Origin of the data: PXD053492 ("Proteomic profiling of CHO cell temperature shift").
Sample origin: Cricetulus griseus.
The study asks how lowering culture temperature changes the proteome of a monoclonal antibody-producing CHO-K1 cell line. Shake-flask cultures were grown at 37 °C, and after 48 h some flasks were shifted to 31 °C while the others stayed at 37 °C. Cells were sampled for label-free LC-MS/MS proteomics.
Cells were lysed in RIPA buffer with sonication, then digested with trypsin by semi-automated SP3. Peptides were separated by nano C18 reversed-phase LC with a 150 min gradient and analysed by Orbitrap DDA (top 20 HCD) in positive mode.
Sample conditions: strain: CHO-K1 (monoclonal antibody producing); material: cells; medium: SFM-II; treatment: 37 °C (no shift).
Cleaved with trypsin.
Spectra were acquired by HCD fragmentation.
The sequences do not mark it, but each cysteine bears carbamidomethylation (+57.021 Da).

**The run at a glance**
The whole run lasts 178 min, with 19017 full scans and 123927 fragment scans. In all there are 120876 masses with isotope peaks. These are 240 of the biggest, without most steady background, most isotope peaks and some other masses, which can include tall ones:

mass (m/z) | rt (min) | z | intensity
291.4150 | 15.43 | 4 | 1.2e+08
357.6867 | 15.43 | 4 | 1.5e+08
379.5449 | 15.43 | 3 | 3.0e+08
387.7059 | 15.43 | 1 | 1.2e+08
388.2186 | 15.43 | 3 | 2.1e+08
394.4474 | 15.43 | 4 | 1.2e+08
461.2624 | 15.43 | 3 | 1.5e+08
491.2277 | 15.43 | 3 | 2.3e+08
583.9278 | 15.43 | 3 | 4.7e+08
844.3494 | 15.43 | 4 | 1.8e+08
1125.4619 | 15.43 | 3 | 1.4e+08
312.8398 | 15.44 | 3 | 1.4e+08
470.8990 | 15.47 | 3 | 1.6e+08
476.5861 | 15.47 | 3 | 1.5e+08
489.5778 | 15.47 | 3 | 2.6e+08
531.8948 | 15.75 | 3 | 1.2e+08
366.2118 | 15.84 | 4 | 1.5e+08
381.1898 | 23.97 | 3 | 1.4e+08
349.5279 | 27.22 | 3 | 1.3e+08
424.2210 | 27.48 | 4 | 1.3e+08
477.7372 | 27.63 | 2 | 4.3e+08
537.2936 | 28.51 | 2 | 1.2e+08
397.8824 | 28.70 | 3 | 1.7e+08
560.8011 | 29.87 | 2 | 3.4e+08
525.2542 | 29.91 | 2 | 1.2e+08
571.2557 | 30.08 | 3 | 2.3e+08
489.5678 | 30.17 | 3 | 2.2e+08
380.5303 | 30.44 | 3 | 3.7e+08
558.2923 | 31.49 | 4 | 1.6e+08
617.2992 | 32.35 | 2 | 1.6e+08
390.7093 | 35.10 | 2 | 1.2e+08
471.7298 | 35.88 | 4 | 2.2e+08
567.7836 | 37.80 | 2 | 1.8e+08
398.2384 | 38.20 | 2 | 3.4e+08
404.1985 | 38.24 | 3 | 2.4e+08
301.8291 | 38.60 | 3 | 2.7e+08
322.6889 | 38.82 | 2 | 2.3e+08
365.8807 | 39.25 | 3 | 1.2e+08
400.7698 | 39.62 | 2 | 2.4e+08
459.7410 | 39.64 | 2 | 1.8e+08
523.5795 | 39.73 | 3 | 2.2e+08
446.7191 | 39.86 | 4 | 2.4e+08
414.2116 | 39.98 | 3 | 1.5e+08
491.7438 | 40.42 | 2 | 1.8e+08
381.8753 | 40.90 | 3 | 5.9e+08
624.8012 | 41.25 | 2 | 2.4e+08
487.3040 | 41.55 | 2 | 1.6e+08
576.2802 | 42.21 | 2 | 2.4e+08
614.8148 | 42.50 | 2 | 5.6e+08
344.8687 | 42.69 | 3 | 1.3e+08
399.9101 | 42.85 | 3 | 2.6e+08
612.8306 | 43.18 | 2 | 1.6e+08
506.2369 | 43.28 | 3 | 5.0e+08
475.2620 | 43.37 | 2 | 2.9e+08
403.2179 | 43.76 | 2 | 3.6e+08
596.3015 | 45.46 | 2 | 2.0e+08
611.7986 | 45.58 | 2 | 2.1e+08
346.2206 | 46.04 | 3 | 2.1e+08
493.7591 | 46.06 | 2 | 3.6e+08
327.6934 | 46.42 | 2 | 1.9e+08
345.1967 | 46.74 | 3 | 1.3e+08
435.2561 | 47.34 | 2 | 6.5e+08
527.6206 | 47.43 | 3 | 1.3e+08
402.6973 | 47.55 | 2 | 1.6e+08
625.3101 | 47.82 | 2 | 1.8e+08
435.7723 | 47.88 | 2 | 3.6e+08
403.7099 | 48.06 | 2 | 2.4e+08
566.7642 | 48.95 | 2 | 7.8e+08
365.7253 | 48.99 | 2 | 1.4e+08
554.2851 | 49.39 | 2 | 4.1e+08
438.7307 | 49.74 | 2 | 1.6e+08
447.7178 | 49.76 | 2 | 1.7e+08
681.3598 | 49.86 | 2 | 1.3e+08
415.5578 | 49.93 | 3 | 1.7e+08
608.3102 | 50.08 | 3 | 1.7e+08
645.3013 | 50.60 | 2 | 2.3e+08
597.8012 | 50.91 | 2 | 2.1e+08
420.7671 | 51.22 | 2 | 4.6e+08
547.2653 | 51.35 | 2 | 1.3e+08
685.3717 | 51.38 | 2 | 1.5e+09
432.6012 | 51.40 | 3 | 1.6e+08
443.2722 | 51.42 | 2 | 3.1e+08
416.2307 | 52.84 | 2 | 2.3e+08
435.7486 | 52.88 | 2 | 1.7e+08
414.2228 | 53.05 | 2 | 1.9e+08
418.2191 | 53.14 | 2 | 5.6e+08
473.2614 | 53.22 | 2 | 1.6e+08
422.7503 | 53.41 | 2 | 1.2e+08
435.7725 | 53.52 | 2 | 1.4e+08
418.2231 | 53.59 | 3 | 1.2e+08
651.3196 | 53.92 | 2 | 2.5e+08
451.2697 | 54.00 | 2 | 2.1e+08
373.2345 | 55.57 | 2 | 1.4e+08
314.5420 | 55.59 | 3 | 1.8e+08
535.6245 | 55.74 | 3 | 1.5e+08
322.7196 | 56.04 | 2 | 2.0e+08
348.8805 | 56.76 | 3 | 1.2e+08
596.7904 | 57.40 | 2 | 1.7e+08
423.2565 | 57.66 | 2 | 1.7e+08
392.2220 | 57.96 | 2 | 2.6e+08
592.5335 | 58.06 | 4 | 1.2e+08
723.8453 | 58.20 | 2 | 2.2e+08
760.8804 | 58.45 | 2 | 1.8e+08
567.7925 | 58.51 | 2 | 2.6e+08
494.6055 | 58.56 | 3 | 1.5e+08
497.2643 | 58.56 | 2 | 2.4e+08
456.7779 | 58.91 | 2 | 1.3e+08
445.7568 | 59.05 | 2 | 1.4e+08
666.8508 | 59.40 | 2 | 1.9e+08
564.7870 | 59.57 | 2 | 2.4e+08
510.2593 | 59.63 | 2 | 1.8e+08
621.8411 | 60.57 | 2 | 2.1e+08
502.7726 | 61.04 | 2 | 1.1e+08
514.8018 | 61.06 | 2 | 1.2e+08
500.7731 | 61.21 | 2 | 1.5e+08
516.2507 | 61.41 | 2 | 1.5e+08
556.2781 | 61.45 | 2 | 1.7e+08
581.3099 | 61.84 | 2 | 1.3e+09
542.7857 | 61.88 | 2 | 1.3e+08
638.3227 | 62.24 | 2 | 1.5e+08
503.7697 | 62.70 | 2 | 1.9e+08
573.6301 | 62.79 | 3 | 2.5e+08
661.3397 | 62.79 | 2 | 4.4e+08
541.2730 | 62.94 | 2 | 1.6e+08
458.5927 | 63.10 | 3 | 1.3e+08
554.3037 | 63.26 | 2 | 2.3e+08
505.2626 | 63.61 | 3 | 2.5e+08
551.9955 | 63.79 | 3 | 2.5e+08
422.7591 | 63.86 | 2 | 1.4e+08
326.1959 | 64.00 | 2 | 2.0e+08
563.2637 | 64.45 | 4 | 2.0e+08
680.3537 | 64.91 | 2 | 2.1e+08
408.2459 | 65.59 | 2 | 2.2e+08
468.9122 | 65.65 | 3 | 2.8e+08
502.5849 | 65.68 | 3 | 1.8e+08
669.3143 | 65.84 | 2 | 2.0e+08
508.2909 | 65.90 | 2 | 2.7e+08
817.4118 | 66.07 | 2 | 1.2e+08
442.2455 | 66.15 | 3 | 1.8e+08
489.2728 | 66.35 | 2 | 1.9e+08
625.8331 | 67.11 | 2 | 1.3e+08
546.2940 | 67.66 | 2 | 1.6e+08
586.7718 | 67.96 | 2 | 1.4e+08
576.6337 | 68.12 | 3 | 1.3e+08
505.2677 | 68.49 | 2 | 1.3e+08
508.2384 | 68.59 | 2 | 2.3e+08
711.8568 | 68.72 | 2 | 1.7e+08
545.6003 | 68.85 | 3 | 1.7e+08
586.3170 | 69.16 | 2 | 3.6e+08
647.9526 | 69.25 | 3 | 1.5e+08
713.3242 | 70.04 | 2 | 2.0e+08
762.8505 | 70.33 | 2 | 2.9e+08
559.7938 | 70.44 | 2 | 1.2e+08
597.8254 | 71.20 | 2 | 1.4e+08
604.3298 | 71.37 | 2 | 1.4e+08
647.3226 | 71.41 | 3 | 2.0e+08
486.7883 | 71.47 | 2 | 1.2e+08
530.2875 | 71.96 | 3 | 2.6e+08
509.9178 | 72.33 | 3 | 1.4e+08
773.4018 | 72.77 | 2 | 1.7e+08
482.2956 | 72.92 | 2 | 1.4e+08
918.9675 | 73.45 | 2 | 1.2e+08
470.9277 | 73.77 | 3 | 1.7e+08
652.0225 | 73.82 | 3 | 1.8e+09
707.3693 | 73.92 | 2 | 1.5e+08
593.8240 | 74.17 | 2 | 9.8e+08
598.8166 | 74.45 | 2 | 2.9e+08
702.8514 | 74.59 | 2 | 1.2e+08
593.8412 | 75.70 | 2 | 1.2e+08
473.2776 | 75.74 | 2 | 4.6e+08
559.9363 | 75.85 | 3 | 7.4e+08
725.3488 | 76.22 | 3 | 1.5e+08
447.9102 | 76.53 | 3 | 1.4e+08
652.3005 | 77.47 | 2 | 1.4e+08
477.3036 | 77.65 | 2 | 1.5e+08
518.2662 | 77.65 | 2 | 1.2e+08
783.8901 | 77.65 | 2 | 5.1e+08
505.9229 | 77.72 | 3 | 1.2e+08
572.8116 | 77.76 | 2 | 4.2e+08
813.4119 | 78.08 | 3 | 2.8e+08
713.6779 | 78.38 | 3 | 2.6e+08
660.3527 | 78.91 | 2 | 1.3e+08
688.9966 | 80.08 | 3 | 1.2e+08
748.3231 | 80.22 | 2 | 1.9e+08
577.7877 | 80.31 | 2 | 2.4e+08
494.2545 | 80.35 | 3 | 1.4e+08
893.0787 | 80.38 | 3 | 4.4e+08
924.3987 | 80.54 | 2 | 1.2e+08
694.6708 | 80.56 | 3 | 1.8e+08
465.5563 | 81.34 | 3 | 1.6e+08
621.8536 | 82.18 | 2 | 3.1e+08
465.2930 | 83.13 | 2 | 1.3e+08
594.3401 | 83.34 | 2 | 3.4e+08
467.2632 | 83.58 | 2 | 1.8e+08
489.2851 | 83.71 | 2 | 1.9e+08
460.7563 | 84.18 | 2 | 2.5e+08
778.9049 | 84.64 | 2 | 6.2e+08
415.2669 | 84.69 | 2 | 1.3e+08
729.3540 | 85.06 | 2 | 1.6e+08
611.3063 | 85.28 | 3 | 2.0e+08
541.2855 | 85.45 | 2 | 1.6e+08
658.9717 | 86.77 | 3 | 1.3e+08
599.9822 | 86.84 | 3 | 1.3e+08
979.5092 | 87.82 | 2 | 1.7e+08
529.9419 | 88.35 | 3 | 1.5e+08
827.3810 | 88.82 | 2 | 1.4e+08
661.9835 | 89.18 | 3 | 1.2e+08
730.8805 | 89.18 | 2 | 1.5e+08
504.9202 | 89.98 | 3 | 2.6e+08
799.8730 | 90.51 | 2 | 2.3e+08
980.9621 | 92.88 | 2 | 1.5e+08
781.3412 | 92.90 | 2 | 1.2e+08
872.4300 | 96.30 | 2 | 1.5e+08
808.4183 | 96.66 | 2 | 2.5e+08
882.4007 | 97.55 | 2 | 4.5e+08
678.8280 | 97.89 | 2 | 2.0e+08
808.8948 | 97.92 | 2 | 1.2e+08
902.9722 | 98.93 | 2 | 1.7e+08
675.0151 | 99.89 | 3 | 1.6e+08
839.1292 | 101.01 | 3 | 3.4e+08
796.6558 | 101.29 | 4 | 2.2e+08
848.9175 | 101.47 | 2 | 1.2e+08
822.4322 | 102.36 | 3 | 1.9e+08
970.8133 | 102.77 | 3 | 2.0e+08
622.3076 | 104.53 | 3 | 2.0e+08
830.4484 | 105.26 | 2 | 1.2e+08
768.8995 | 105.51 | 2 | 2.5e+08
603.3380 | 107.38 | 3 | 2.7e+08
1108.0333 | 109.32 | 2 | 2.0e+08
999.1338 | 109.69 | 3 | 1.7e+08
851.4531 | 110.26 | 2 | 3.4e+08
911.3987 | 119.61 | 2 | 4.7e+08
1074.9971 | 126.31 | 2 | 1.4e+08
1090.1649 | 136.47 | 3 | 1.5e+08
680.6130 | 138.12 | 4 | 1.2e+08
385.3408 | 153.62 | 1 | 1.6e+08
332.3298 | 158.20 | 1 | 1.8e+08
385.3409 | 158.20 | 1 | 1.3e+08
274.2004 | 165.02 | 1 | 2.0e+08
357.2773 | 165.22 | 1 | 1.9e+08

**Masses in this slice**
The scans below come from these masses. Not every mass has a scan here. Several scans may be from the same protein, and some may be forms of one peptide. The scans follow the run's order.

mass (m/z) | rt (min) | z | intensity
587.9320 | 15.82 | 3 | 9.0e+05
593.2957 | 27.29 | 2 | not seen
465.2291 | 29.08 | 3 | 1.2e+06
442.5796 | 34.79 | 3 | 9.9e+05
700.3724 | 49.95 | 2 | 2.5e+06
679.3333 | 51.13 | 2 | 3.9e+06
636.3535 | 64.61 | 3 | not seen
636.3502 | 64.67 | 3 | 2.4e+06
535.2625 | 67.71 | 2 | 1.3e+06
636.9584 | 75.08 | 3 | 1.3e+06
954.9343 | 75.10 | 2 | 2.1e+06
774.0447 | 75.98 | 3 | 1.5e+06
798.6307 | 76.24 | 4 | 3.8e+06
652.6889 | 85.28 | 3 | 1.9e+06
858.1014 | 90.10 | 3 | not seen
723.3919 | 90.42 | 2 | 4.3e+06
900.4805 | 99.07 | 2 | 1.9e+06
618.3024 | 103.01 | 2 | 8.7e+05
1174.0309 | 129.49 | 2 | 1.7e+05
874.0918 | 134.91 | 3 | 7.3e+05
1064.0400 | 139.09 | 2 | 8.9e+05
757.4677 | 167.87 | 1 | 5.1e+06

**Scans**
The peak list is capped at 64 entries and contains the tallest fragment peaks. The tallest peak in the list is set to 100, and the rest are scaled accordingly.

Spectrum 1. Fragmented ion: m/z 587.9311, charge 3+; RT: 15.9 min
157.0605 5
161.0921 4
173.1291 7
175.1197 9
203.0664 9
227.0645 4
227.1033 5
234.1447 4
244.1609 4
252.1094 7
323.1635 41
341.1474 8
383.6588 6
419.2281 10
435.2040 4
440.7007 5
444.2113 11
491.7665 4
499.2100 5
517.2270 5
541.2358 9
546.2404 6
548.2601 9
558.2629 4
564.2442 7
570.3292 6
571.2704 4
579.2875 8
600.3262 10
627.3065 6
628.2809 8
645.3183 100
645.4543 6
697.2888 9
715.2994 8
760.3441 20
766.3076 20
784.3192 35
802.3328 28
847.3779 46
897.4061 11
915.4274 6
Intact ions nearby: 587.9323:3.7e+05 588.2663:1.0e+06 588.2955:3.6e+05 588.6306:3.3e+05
Fragment ions: y6 = 645.3183, y8 = 847.3779, y6^2+ = 323.1635, b8-H2O = 784.3192, b8 = 802.3328, y7 = 760.3441, b9-H2O = 897.4061, y4 = 419.2281, b7-H2O = 697.2888, internal SD = 203.0664, b5 = 541.2358, internal PEN = 341.1474, b7 = 715.2994, y6-H2O = 627.3065, internal PE = 227.1033, y2 = 234.1447, a2 = 161.0921
ID: STQHSSSSLSDPENASK 0.99

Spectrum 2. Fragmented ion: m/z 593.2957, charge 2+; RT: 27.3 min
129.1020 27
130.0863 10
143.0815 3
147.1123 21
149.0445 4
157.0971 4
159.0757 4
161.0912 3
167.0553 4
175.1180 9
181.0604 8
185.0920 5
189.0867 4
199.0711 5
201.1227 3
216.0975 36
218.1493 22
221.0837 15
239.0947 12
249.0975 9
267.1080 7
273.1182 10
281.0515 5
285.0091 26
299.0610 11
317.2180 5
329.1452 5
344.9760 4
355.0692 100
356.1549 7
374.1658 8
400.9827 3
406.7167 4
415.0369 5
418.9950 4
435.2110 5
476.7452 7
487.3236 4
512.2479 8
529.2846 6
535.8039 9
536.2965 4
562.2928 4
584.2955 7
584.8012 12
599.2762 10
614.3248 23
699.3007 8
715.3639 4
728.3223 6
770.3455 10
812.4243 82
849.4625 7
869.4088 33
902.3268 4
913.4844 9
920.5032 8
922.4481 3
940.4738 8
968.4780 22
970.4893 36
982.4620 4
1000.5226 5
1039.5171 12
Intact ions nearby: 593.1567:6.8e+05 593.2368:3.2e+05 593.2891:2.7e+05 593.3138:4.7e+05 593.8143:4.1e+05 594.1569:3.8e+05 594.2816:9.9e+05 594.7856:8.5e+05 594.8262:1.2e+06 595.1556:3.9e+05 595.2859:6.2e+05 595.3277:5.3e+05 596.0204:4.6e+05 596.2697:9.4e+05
Fragment ions: y7 = 812.4243, b2 = 216.0975, y9 = 970.4893, y5 = 614.3248, b3 = 273.1182, y8 = 913.4844, y1 = 175.1180, b4 = 374.1658, y9-H2O^2+ = 476.7452, b4-H2O = 356.1549, parent-H2O^2+ = 584.2955, b2-NH3 = 199.0711, y6 = 715.3639, y7^2+ = 406.7167
ID: SQGTPTPVQDR 0.99
Likely also present: DASGRPDAVVAK (2+), giving y1 = 147.1123, y2 = 218.1493, y3 = 317.2180, y5 = 487.3236, b7 = 699.3007, b8 = 770.3455, b9 = 869.4088, b10 = 968.4780, b11 = 1039.5171

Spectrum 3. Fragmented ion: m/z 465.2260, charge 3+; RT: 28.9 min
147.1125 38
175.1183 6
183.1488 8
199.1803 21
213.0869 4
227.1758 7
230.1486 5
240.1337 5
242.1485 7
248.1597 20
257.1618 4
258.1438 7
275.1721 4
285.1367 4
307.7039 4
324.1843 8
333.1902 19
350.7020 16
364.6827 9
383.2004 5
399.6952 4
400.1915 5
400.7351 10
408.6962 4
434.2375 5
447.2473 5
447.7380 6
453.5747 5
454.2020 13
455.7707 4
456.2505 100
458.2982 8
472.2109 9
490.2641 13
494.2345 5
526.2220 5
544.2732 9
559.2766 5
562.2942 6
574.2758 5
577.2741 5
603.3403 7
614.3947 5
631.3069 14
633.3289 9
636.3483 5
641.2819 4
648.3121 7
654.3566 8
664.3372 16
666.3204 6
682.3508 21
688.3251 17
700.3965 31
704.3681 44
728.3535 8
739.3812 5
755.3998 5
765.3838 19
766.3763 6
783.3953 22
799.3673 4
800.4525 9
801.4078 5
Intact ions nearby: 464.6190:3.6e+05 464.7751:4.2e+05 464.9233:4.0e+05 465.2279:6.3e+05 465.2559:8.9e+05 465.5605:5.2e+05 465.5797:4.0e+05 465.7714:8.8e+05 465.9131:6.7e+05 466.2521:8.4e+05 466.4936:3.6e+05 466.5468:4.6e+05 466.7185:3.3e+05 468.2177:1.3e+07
Fragment ions: y1 = 147.1125, y6 = 631.3069, y7^2+ = 364.6827, y5 = 544.2732, y7 = 728.3535, b6-H2O = 648.3121, y2-NH3 = 258.1438, b6 = 666.3204, b4 = 494.2345, b5-H2O = 577.2741, y2-H2O = 257.1618, y2 = 275.1721
ID: ENHLTAPSGPDQK 0.99
Likely also present: LIAAQTGTR (2+), giving y1 = 175.1183, b2 = 227.1758, y3 = 333.1902, y4 = 434.2375, y5 = 562.2942, y6 = 633.3289, y7 = 704.3681

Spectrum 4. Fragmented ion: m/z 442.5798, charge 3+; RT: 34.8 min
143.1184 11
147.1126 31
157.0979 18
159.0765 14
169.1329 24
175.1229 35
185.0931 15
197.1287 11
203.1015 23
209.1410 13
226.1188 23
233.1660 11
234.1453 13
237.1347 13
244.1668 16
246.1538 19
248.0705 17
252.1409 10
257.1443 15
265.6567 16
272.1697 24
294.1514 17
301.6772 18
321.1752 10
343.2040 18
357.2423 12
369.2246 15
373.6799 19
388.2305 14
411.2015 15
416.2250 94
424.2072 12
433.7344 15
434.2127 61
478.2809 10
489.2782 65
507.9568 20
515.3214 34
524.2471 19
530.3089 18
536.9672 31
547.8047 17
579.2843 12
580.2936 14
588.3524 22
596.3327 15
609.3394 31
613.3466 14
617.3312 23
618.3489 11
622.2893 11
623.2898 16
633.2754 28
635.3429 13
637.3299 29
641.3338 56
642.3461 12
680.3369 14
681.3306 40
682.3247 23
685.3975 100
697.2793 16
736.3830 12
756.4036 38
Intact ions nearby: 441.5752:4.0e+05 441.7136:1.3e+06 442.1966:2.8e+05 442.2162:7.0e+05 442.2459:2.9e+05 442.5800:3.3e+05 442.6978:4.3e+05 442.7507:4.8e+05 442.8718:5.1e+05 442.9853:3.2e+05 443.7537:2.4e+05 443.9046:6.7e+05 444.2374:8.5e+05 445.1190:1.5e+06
Fragment ions: y7 = 685.3975, b4 = 416.2250, y5 = 489.2782, b6 = 641.3338, y6 = 588.3524, y7^2+ = 343.2040, b11^2+ = 547.8047, b5^2+ = 257.1443, a4 = 388.2305, a6 = 613.3466, b6^2+ = 321.1752
ID: RTSAPQPVGSLGR 0.99

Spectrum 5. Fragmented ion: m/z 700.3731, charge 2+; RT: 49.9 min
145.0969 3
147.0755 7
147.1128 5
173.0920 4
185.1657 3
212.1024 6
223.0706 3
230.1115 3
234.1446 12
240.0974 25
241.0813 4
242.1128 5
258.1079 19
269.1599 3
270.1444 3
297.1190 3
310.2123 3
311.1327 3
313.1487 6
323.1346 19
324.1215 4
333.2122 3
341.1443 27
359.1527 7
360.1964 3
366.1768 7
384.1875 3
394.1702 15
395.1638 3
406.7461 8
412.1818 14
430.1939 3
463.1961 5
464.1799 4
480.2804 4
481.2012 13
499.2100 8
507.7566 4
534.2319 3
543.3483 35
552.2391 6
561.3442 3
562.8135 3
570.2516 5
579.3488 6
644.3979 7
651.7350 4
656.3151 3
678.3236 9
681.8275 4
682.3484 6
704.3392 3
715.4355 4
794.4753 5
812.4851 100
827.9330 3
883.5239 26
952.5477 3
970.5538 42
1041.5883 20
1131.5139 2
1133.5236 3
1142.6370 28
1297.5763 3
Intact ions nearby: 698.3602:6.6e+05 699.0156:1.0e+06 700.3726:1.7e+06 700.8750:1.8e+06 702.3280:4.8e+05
Fragment ions: y8 = 812.4851, y10 = 970.5538, y5 = 543.3483, y12 = 1142.6370, b3-H2O = 341.1443, y9 = 883.5239, b2-H2O = 240.0974, y11 = 1041.5883, b2 = 258.1079, b4-H2O = 412.1818, y2 = 234.1446, y8^2+ = 406.7461, b5-H2O = 499.2100, y6 = 644.3979, b3 = 359.1527, internal PATPLV = 579.3488, b6-H2O = 570.2516, y8-H2O = 794.4753, y1 = 147.1128, b2-NH3 = 241.0813, internal PATPL = 480.2804, internal TA = 173.0920, y7 = 715.4355, internal PLV = 310.2123, y3 = 333.2122, a2 = 230.1115, internal PAT = 270.1444, y10-H2O = 952.5477, b4 = 430.1939, y12-H2O^2+ = 562.8135, internal TA-CO = 145.0969
ID: EQTASAPATPLVSK 0.99

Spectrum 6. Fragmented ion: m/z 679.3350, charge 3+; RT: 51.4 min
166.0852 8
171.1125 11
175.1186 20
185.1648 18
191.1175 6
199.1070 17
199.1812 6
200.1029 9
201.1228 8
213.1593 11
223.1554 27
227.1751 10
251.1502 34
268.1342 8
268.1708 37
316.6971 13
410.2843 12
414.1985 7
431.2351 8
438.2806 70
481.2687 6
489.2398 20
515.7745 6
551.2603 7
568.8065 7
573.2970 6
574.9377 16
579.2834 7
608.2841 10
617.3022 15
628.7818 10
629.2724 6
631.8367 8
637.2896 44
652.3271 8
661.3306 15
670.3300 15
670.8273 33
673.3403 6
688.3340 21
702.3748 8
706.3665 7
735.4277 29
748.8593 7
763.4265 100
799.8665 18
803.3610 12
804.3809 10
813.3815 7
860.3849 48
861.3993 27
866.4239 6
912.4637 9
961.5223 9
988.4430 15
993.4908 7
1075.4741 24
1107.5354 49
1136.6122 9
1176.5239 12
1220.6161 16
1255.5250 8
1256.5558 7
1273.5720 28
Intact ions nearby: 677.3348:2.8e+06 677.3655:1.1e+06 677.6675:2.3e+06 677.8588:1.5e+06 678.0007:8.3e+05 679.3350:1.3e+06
Fragment ions: b7 = 763.4265, b4 = 438.2806, y8 = 860.3849, y12^2+ = 637.2896, b5^2+ = 268.1708, a7 = 735.4277, y12 = 1273.5720, y10 = 1075.4741, y6 = 688.3340, y4 = 489.2398, y1 = 175.1186, y15^2+ = 799.8665, internal PT = 199.1070, y5 = 617.3022, y6-H2O = 670.3300, y9 = 988.4430, b6^2+ = 316.6971, y7 = 803.3610, y11 = 1176.5239, a4 = 410.2843, internal PT-CO = 171.1125, y12-NH3^2+ = 628.7818, b9 = 961.5223, internal AQ = 200.1029, internal PTSQ = 414.1985, y12-NH3 = 1256.5558, parent-H2O^3+ = 673.3403, b10-H2O^2+ = 515.7745, b9^2+ = 481.2687
ID: RAPLPPMPTSQGDAQGQER 0.99

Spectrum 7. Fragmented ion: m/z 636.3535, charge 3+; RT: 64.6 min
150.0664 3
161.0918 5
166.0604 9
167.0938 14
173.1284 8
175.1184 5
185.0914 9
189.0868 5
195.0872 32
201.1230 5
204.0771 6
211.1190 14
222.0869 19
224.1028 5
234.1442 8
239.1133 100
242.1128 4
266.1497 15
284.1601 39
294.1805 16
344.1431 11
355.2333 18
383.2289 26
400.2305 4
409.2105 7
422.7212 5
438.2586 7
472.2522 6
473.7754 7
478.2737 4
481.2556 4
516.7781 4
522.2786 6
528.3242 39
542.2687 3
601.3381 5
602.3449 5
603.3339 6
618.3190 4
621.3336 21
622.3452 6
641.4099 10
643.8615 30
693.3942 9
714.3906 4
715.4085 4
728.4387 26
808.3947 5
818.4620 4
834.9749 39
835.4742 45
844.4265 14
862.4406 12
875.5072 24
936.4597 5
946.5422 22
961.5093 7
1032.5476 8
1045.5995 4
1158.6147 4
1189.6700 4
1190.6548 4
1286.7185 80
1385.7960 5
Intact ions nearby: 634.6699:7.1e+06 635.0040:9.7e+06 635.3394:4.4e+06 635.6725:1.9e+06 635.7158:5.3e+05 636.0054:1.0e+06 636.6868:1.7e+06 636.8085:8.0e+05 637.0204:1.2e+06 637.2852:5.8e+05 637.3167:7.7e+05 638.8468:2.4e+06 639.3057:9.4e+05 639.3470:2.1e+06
Fragment ions: b2 = 239.1133, y12 = 1286.7185, y16^2+ isotope = 835.4742, y4 = 528.3242, y16^2+ = 834.9749, internal PSV = 284.1601, y12^2+ = 643.8615, internal PSVV = 383.2289, y6 = 728.4387, y7 = 875.5072, y8 = 946.5422, b6 = 621.3336, internal PSV-H2O = 266.1497, b9-H2O = 844.4265, a2 = 211.1190, b9 = 862.4406, y5 = 641.4099, internal PS = 185.0914, y13^2+ = 693.3942, internal SL-CO = 173.1284, b11 = 1032.5476, y7^2+ = 438.2586, y8^2+ = 473.7754, b10 = 961.5093, b10-H2O^2+ = 472.2522, y13 = 1385.7960, internal PGS-H2O = 224.1028, internal SL = 201.1230, b9-H2O^2+ = 422.7212, y11 = 1189.6700, internal PGS = 242.1128, y9 = 1045.5995, b11^2+ = 516.7781, b10^2+ = 481.2556
ID: THPSVVPGSVAFSLPQRK 0.99

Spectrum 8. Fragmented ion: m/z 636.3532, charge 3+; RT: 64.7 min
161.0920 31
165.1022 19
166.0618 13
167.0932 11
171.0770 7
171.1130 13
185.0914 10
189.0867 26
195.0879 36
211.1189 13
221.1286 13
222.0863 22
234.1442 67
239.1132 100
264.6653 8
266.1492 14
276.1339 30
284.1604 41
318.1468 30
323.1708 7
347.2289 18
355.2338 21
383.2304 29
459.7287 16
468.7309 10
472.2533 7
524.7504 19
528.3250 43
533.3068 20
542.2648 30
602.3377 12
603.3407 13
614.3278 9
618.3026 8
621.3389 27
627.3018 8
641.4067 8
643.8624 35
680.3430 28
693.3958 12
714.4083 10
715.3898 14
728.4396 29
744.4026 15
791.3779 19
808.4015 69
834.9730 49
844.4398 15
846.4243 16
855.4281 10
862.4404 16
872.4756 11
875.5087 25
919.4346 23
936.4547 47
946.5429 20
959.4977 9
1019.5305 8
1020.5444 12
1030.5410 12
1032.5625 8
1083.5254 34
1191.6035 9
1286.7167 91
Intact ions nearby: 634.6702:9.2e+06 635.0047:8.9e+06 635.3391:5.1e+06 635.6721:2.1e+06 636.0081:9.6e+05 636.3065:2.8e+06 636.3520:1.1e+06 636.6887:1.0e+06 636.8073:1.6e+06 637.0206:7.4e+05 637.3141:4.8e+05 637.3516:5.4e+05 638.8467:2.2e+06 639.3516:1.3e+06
Same precursor as scan 7 and at about the same time. Recurring here: that scan's y5, y6, y7, y8, y12, y12^2+, y13^2+ and y16^2+.
Fragment ions: b2 = 239.1132, y12 = 1286.7167, y16^2+ = 834.9730, y4 = 528.3250, internal PSV = 284.1604, y12^2+ = 643.8624, internal PSVV = 383.2304, y6 = 728.4396, b6 = 621.3389, y7 = 875.5087, y8 = 946.5429, b9 = 862.4404, internal PSV-H2O = 266.1492, a2 = 211.1189, y13^2+ = 693.3958, y5 = 641.4067, y4^2+ = 264.6653, b10-H2O^2+ = 472.2533
ID: THPSVVPGSVAFSLPQRK 0.99

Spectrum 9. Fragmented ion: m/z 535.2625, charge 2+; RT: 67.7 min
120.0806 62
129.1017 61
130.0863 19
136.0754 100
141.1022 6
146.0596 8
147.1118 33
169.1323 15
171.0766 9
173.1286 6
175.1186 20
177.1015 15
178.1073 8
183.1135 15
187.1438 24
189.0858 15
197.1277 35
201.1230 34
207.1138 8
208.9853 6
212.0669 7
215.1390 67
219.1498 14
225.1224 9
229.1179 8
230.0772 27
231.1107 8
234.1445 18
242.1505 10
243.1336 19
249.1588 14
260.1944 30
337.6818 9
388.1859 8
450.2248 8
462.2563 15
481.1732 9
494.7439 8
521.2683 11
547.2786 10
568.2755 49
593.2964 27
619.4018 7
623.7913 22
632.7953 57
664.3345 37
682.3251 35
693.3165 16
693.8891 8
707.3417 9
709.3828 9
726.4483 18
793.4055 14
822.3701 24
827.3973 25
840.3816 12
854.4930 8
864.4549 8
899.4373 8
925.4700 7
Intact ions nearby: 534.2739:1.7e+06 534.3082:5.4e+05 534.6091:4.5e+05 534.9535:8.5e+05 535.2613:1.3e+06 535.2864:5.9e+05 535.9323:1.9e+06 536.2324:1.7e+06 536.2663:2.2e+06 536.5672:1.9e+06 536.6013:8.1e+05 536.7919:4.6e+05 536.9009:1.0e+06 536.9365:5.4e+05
Fragment ions: imm Y = 136.0754, a2 = 215.1390, y1-H2O = 129.1017, y6 = 664.3345, y1 = 147.1118, y5 = 593.2964, y7 = 827.3973, y1-NH3 = 130.0863, b2 = 243.1336, y2 = 234.1445, y4 = 462.2563, internal YAMD = 481.1732, b2-H2O = 225.1224, b3-H2O = 388.1859
ID: ELYAMDISK 0.99

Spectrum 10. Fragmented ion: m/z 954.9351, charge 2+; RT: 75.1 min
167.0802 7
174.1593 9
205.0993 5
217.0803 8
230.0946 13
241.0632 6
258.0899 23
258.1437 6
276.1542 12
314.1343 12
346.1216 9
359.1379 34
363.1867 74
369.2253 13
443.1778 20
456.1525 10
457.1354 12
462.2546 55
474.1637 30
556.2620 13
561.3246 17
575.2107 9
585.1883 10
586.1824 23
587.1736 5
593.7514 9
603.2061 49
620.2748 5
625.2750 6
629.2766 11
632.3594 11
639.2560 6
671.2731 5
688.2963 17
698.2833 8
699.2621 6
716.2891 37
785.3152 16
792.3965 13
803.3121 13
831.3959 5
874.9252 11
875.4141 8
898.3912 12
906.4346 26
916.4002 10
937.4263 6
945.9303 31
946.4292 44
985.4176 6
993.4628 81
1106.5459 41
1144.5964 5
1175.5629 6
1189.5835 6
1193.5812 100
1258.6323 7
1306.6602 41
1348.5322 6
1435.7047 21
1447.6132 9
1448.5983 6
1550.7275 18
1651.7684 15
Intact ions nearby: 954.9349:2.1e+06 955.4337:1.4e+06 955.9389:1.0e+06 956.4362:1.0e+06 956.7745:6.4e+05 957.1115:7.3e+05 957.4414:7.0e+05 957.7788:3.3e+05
Fragment ions: y11 = 1193.5812, y9 = 993.4628, y3 = 363.1867, y4 = 462.2546, b5 = 603.2061, parent-NH3^2+ = 946.4292, y10 = 1106.5459, y12 = 1306.6602, b6 = 716.2891, b3 = 359.1379, parent-H2O^2+ = 945.9303, b4 = 474.1637, y8 = 906.4346, b2 = 258.0899, y13 = 1435.7047, internal PTDE = 443.1778, y14 = 1550.7275, a6 = 688.2963, y5 = 561.3246, b7-H2O = 785.3152, y15 = 1651.7684, a2 = 230.0946, b7 = 803.3121, y7 = 792.3965, internal PTDEL = 556.2620, y2 = 276.1542, internal PTD = 314.1343, b8-H2O = 898.3912, y16^2+ = 874.9252, y6 = 632.3594, b5-H2O = 585.1883, b4-H2O = 456.1525, b8 = 916.4002, a5 = 575.2107, internal TDE = 346.1216, b13 = 1447.6132, internal TD = 217.0803, b6-H2O = 698.2833, b9-H2O = 985.4176, y2-H2O = 258.1437, y11-H2O = 1175.5629, b12 = 1348.5322
ID: CPTDELSLSNCAVVSEK 0.99

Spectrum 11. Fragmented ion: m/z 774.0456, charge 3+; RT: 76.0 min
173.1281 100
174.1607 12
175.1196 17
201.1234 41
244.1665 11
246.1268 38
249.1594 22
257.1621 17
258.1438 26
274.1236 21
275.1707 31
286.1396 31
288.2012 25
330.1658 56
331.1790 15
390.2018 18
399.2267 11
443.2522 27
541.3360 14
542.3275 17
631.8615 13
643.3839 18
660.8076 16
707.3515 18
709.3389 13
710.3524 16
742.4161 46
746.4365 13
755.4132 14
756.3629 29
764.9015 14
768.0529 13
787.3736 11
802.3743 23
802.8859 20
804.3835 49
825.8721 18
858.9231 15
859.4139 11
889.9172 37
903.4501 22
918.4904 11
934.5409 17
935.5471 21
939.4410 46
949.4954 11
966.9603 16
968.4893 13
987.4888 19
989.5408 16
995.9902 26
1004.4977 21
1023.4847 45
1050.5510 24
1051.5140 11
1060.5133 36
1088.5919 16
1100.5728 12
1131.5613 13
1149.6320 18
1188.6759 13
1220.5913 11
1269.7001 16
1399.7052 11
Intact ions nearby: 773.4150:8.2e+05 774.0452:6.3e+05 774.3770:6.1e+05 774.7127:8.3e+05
Fragment ions: a2 = 173.1281, b3 = 330.1658, y7 = 804.3835, y16^2+ = 939.4410, b18^2+ = 1023.4847, b2 = 201.1234, y15^2+ = 889.9172, y18^2+ = 1060.5133, y2 = 275.1707, b4 = 443.2522, y17^2+ = 995.9902, y2-NH3 = 258.1438, y8 = 903.4501, y9 = 1004.4977, y9-NH3 = 987.4888, y3 = 390.2018, y14^2+ = 825.8721, y2-H2O = 257.1621, b5 = 542.3275, b12^2+ = 709.3389, parent-H2O^3+ = 768.0529, b9 = 1100.5728, y18-H2O^2+ = 1051.5140, y7-NH3 = 787.3736, y11 = 1220.5913
ID: SLEIVKDWESETVGNKDDQK 0.99

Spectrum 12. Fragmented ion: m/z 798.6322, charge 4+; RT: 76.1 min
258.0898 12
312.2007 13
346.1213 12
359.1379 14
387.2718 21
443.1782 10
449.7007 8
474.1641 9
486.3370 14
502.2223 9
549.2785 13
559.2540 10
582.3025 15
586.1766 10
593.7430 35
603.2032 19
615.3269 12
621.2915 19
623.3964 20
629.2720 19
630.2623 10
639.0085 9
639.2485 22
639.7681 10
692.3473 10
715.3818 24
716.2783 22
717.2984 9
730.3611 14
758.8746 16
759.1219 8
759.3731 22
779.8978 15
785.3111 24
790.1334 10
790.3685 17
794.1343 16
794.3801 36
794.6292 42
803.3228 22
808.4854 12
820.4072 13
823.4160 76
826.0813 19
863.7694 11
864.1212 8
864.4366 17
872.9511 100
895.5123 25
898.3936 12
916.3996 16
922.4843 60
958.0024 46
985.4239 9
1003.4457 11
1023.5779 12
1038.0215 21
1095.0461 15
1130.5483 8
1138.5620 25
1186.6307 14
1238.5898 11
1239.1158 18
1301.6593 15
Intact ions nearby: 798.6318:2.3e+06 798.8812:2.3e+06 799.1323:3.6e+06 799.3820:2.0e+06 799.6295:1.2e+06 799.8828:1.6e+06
Against scan 10, this peptide measures about 1282.64 Da heavier. The peaks in common include scan 10's b2, b3, b4, b5, b6, b7 and b8.
Fragment ions: y15^2+ = 872.9511, y14^2+ = 823.4160, y16^2+ = 922.4843, y17^2+ = 958.0024, parent-NH3^4+ isotope = 794.6292, parent-NH3^4+ = 794.3801, y8 = 895.5123, y20^2+ = 1138.5620, b7-H2O = 785.3111, y12^2+ = 715.3818, b6 = 716.2783, b7 = 803.3228, y20^3+ = 759.3731, y3 = 387.2718, y18^2+ = 1038.0215, y5 = 623.3964, b5 = 603.2032, y22^3+ = 826.0813, y15-NH3^2+ = 864.4366, parent-H2O^4+ = 794.1343, b8 = 916.3996, y19^2+ = 1095.0461, y11 = 1301.6593, y15^3+ = 582.3025, y13^2+ = 779.8978, y10 = 1186.6307, y19^3+ = 730.3611, b3 = 359.1379, y4 = 486.3370, y5^2+ = 312.2007, y14^3+ = 549.2785, y16^3+ = 615.3269, y7 = 808.4854, y9 = 1023.5779, internal TDE = 346.1213, b8-H2O = 898.3936, b2 = 258.0898, b9 = 1003.4457, y23^3+ = 863.7694, y18^3+ = 692.3473, internal PTDE = 443.1782, b9-H2O = 985.4239, b4 = 474.1641, y17^3+ = 639.0085
ID: CPTDELSLSNCAVVSEKDYQSGQHVIVR 0.98

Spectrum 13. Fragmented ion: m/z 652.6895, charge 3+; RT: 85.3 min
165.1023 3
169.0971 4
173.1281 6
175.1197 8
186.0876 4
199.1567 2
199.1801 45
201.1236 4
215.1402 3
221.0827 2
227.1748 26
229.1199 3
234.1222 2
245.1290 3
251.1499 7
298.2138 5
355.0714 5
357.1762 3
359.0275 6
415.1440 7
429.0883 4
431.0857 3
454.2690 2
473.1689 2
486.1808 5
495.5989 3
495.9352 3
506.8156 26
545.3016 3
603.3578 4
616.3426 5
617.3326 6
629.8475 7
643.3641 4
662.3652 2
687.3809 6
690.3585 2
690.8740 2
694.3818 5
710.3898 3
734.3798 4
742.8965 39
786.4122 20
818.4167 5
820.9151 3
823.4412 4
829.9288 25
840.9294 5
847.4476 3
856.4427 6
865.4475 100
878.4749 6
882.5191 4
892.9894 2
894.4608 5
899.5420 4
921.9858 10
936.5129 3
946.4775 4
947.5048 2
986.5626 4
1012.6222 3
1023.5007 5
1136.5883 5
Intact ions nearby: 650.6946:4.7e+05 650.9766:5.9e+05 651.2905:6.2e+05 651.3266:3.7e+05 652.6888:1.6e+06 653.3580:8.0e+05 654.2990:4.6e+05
Fragment ions: y16^2+ = 865.4475, a2 = 199.1801, y13^2+ = 742.8965, y9^2+ = 506.8156, b2 = 227.1748, y15^2+ = 829.9288, y14^2+ = 786.4122, y17^2+ = 921.9858, y1 = 175.1197, y11^2+ = 629.8475, y16-H2O^2+ = 856.4427, internal TV-CO = 173.1281, b3 = 298.2138, y8-NH3 = 882.5191, internal TV = 201.1236, y13-NH3^2+ = 734.3798, y8 = 899.5420, y15-H2O^2+ = 820.9151, internal DL = 229.1199, y9 = 1012.6222, b5-H2O = 454.2690, internal PEMD = 473.1689
ID: IIASSPEMDLPTVSALRR 0.99

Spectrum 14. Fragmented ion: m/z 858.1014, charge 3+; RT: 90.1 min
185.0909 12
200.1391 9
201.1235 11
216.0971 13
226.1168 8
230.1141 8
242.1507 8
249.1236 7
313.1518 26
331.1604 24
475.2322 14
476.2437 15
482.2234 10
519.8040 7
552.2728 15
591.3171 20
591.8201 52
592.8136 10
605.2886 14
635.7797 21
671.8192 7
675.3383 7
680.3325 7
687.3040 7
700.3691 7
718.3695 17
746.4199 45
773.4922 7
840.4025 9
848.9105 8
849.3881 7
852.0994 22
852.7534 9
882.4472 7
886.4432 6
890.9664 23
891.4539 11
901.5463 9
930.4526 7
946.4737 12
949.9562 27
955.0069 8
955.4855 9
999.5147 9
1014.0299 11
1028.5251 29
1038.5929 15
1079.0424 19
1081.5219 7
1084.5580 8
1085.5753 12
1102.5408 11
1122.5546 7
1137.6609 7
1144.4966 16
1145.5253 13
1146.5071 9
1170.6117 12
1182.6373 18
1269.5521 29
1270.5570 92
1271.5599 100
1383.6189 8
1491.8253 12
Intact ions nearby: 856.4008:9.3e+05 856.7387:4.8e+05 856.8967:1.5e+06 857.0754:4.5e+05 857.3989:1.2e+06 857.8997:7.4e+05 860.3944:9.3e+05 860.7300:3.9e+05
Fragment ions: y13^2+ = 746.4199, y18^2+ = 1028.5251, y16^2+ = 890.9664, parent-H2O^3+ = 852.0994, y19^2+ = 1079.0424, y9 = 1038.5929, b2 = 216.0971, y21-NH3^2+ = 1170.6117, y17-NH3^2+ = 946.4737, y13 = 1491.8253, y8 = 901.5463, y17^2+ = 955.0069, y10 = 1137.6609, y16-NH3^2+ = 882.4472, y9^2+ = 519.8040, y7 = 773.4922
ID: QSSLTFQSSDPEQVHQSLLTAIR 0.90

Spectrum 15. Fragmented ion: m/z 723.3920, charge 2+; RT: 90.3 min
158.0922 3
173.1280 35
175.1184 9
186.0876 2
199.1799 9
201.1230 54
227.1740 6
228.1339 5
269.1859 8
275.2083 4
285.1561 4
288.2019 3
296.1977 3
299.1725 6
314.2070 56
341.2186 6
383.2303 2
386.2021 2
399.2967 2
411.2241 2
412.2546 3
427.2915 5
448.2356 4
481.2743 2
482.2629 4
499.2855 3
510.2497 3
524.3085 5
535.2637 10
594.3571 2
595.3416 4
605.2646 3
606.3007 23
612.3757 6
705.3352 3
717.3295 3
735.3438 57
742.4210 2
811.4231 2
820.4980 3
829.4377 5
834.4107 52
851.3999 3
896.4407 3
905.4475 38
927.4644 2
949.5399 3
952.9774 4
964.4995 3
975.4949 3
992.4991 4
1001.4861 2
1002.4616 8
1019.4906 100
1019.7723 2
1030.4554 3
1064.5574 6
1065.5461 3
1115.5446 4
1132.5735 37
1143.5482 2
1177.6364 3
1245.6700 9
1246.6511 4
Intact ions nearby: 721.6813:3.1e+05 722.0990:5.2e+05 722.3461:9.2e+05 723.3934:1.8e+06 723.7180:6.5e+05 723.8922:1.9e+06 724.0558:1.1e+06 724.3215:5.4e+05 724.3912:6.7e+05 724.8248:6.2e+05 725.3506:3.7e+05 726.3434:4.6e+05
Fragment ions: y9 = 1019.4906, y6 = 735.3438, b3 = 314.2070, b2 = 201.1230, y7 = 834.4107, y8 = 905.4475, y10 = 1132.5735, a2 = 173.1280, y5 = 606.3007, y4 = 535.2637, internal LL-CO = 199.1799, y1 = 175.1184, y11 = 1245.6700, y9-NH3 = 1002.4616, internal LL = 227.1740, b6 = 612.3757, internal INA = 299.1725, internal LIN = 341.2186, b5-NH3 = 524.3085, internal IN = 228.1339, b4 = 427.2915, y10-NH3 = 1115.5446, internal NAV = 285.1561, b6-NH3 = 595.3416, y3 = 448.2356, internal LINA = 412.2546, b3-H2O = 296.1977, y2 = 288.2019, y1-NH3 = 158.0922, y6-H2O = 717.3295, y9^2+ = 510.2497, a4 = 399.2967, internal NA = 186.0876, b6-H2O = 594.3571, y9-H2O = 1001.4861
ID: SLLINAVEASCIR 0.99

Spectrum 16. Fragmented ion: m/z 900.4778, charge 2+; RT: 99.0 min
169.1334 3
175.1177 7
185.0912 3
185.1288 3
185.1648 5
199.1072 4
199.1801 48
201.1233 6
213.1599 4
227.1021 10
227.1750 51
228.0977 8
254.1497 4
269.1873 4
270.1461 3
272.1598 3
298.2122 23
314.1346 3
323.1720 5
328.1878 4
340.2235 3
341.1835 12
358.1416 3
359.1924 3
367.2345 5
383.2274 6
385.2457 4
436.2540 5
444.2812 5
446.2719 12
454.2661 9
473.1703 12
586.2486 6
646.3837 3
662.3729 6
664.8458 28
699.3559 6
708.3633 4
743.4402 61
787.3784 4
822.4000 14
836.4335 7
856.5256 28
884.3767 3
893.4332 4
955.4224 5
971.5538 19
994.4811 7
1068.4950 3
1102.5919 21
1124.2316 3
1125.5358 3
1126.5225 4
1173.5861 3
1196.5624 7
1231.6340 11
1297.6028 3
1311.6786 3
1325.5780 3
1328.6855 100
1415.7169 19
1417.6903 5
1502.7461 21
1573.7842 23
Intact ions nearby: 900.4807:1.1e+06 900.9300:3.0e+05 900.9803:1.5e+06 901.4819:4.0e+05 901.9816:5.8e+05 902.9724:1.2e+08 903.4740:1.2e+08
Against scan 13, this peptide measures about 156.11 Da lighter. Recurring here: scan 13's b2, b3 and y1. Moved by the same mass, divided by the ion's charge: scan 13's y8 to 743.4402 (y7 here), y9 to 856.5256 (y8 here), y13^2+ to 664.8458 (y12^2+ here), y14^2+ to 708.3633 (y13^2+ here).
Fragment ions: y12 = 1328.6855, y7 = 743.4402, b2 = 227.1750, a2 = 199.1801, y8 = 856.5256, y12^2+ = 664.8458, y15 = 1573.7842, b3 = 298.2122, y14 = 1502.7461, y10 = 1102.5919, y13 = 1415.7169, y9 = 971.5538, internal PEMD = 473.1703, y4 = 446.2719, y11 = 1231.6340, internal PE = 227.1021, b5-H2O = 454.2661, y1 = 175.1177, y13-H2O^2+ = 699.3559, internal TV = 201.1233, b4-H2O = 367.2345, y13^2+ = 708.3633, b4 = 385.2457, internal PT = 199.1072, internal IAS-H2O = 254.1497, internal SPE = 314.1346, internal SP = 185.0912, internal IA = 185.1288, internal PEM = 358.1416, internal IASS = 359.1924, internal IAS = 272.1598, y6 = 646.3837
ID: IIASSPEMDLPTVSALR 0.99

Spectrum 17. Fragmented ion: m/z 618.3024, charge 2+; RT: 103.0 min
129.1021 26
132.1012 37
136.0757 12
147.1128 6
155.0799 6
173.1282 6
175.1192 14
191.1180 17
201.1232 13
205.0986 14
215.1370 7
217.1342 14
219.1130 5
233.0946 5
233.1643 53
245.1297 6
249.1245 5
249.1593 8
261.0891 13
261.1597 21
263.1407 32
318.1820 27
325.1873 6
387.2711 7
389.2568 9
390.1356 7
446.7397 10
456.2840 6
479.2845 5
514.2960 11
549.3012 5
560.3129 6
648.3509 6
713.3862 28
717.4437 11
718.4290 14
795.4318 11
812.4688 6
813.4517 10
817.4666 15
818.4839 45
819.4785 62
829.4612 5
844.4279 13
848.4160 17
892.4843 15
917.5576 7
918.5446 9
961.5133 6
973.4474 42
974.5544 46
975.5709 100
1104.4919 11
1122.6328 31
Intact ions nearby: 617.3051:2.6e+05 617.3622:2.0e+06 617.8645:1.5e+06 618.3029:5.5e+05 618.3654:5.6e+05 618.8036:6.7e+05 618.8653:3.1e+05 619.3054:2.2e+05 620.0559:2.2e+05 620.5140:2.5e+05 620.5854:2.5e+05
Fragment ions: b8 = 973.4474, y1 = 132.1012, y2 = 263.1407, b6 = 713.3862, b7 = 844.4279, b9 = 1104.4919, b3-H2O = 325.1873, y2-H2O = 245.1297, b4 = 456.2840
ID: KDVLQEMEML 0.99

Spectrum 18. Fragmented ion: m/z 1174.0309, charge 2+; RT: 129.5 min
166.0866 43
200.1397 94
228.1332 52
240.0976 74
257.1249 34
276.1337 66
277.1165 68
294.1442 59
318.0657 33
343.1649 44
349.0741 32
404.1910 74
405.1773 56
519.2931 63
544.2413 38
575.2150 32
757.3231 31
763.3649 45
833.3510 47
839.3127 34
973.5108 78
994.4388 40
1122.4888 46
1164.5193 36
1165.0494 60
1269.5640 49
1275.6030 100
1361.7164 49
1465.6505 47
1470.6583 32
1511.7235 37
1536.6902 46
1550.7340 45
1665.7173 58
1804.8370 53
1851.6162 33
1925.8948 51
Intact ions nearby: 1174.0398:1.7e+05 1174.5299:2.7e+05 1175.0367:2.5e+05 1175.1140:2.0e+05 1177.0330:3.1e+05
Fragment ions: a2 = 200.1397, y2-NH3 = 277.1165, parent-H2O^2+ = 1165.0494, y2 = 294.1442, b15 = 1665.7173, y3-NH3 = 405.1773, b2 = 228.1332, b17 = 1925.8948, b13 = 1465.6505, b15^2+ = 833.3510, b14 = 1536.6902, y13-H2O^2+ = 763.3649, b3 = 343.1649, y1 = 166.0866, y17-NH3^2+ = 994.4388, b5 = 544.2413, internal QQ = 257.1249
ID: NIDSNPYDTDKMAAEFIQQF 0.90

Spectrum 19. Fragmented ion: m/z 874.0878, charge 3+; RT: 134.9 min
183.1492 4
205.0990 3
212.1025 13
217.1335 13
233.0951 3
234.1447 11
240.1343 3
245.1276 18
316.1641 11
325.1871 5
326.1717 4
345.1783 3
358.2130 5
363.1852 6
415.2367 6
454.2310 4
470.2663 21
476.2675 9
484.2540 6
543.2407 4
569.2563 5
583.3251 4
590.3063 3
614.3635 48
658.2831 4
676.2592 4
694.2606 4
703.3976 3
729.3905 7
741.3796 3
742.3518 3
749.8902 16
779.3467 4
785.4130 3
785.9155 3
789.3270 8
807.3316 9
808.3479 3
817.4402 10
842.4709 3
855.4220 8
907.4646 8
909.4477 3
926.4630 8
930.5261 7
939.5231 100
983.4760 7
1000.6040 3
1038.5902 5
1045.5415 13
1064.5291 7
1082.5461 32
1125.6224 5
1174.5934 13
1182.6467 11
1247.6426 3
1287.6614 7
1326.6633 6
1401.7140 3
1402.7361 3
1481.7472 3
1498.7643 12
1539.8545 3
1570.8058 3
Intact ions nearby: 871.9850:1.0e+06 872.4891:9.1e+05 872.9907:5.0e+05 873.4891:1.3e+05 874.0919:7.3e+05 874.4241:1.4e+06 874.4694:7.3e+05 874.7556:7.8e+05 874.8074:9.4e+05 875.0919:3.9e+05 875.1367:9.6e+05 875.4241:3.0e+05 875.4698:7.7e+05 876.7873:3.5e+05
Fragment ions: y13^2+ = 749.8902, y9 = 1045.5415, y10 = 1174.5934, y13 = 1498.7643, y2 = 234.1447, internal PFA = 316.1641, y7 = 817.4402, b8 = 807.3316, y4 = 476.2675, b8-H2O = 789.3270, y16^2+ = 907.4646, y8 = 930.5261, y11 = 1287.6614, internal GIPF = 415.2367, y3 = 363.1852, internal IPF = 358.2130, internal PNLED = 569.2563, internal PNL = 325.1871, a8 = 779.3467, b7 = 694.2606, internal PNLE = 454.2310, b2 = 233.0951, y13-NH3^2+ = 741.3796, y14^2+ isotope = 785.9155, y6 = 703.3976, y3-H2O = 345.1783, y14^2+ = 785.4130, y13-NH3 = 1481.7472, a2 = 205.0990, y12 = 1401.7140
ID: MTMDTGGIPFAPNLEDINNILESK 0.99
Likely also present: GGGEELAQLAGVPFLGSVPLDPQLTR (3+), giving b6 = 543.2407, y5 = 614.3635, y6 = 729.3905, y7 = 842.4709, b9 = 855.4220, y8 = 939.5231, b11 = 983.4760, y9 = 1038.5902, b12 = 1082.5461, y10 = 1125.6224, y11 = 1182.6467, b14 = 1326.6633, y14 = 1539.8545

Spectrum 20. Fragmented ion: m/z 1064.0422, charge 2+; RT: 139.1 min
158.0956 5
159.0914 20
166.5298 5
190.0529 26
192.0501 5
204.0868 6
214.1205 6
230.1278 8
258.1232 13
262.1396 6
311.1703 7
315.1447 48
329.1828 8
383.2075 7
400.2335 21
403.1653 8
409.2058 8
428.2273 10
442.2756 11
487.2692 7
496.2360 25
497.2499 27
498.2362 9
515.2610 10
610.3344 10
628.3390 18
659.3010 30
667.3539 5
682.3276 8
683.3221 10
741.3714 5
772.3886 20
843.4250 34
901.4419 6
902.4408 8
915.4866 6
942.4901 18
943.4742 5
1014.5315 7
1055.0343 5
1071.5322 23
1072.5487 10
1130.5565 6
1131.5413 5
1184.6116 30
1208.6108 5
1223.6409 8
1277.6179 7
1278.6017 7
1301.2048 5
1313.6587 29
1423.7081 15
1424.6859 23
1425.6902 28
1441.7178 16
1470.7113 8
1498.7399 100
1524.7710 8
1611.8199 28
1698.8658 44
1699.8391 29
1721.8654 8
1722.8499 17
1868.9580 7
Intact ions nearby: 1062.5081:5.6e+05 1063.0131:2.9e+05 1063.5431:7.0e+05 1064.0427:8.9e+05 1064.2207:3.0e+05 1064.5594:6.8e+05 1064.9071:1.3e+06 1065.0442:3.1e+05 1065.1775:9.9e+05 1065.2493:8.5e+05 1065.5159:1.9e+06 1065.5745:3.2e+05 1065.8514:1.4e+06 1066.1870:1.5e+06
Fragment ions: y13 = 1498.7399, b3 = 315.1447, y15 = 1698.8658, y7 = 843.4250, y5 = 659.3010, y11 = 1313.6587, y14 = 1611.8199, y12-NH3 isotope = 1425.6902, b5-H2O = 497.2499, y4 = 496.2360, y9 = 1071.5322, y12-NH3 = 1424.6859, a4 = 400.2335, imm W = 159.0914, y6 = 772.3886, y8 = 942.4901, b6 = 628.3390, y12 = 1441.7178, y12-H2O = 1423.7081, b2 = 258.1232, b5 = 515.2610, b4 = 428.2273, b6-H2O = 610.3344, y3 = 409.2058, internal AGLS = 329.1828, a2 = 230.1278, y17 = 1868.9580, y2 = 262.1396, parent-NH3^2+ = 1055.0343, b7-H2O = 667.3539
ID: WAGLSIGQEIEVALYSFDK via the M+1 peak 0.99

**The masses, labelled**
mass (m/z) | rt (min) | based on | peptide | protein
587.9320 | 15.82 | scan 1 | STQHSSSSLSDPENASK | Cobl-like 1 (A0A8C2LUC7)
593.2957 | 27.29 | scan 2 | SQGTPTPVQDR | Cobl-like 1 (A0A8C2LUC7)
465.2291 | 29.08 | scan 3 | ENHLTAPSGPDQK | Cobl-like 1 (A0A8C2LUC7)
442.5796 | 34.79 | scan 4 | RTSAPQPVGSLGR | Cobl-like 1 (A0A8C2LUC7)
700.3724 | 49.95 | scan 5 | EQTASAPATPLVSK | Cobl-like 1 (A0A8C2LUC7)
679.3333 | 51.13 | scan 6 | RAPLPPMPTSQGDAQGQER | Cobl-like 1 (A0A8C2LUC7)
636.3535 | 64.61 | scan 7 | THPSVVPGSVAFSLPQRK | NSF
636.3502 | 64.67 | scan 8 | THPSVVPGSVAFSLPQRK | NSF
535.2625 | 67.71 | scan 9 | ELYAMDISK | Cobl-like 1 (A0A8C2LUC7)
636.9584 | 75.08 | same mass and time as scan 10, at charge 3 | CPTDELSLSNCAVVSEK | NSF
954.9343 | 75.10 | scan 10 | CPTDELSLSNCAVVSEK | NSF
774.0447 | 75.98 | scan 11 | SLEIVKDWESETVGNKDDQK | Cobl-like 1 (A0A8C2LUC7)
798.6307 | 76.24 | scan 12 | CPTDELSLSNCAVVSEKDYQSGQHVIVR | NSF
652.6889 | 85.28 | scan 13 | IIASSPEMDLPTVSALRR | Pycr2
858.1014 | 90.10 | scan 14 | QSSLTFQSSDPEQVHQSLLTAIR | Cobl-like 1 (A0A8C2LUC7)
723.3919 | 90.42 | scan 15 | SLLINAVEASCIR | Pycr2
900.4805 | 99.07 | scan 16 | IIASSPEMDLPTVSALR | Pycr2
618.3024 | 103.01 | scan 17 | KDVLQEMEML | NSF
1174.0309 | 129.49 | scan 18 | NIDSNPYDTDKMAAEFIQQF | NSF
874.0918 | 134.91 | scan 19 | MTMDTGGIPFAPNLEDINNILESK | Cobl-like 1 (A0A8C2LUC7)
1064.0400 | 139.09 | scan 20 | WAGLSIGQEIEVALYSFDK via the M+1 peak | NSF
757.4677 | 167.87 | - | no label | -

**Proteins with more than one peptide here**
- Scans 1, 2, 3, 4, 5, 6, 9, 11, 14 and 19: 10 peptides of Cobl-like 1 (A0A8C2LUC7). These scans cover residues 15-27, 224-232, 264-277, 306-324, 627-639, 690-706, 710-720, 792-811, 877-900 and 1183-1205 of its 1243 residues.
- Scans 7, 8, 10, 12, 17, 18 and 20: 6 peptides of Vesicle-fusing ATPase (NSF, P18708). These scans cover residues 11-38, 51-87, 106-125 and 649-658 of its 744 residues.
- Scans 13, 15 and 16: 3 peptides of Pyrroline-5-carboxylate reductase (Pycr2, G3HV63). These scans cover residues 30-47 and 252-264 of its 320 residues.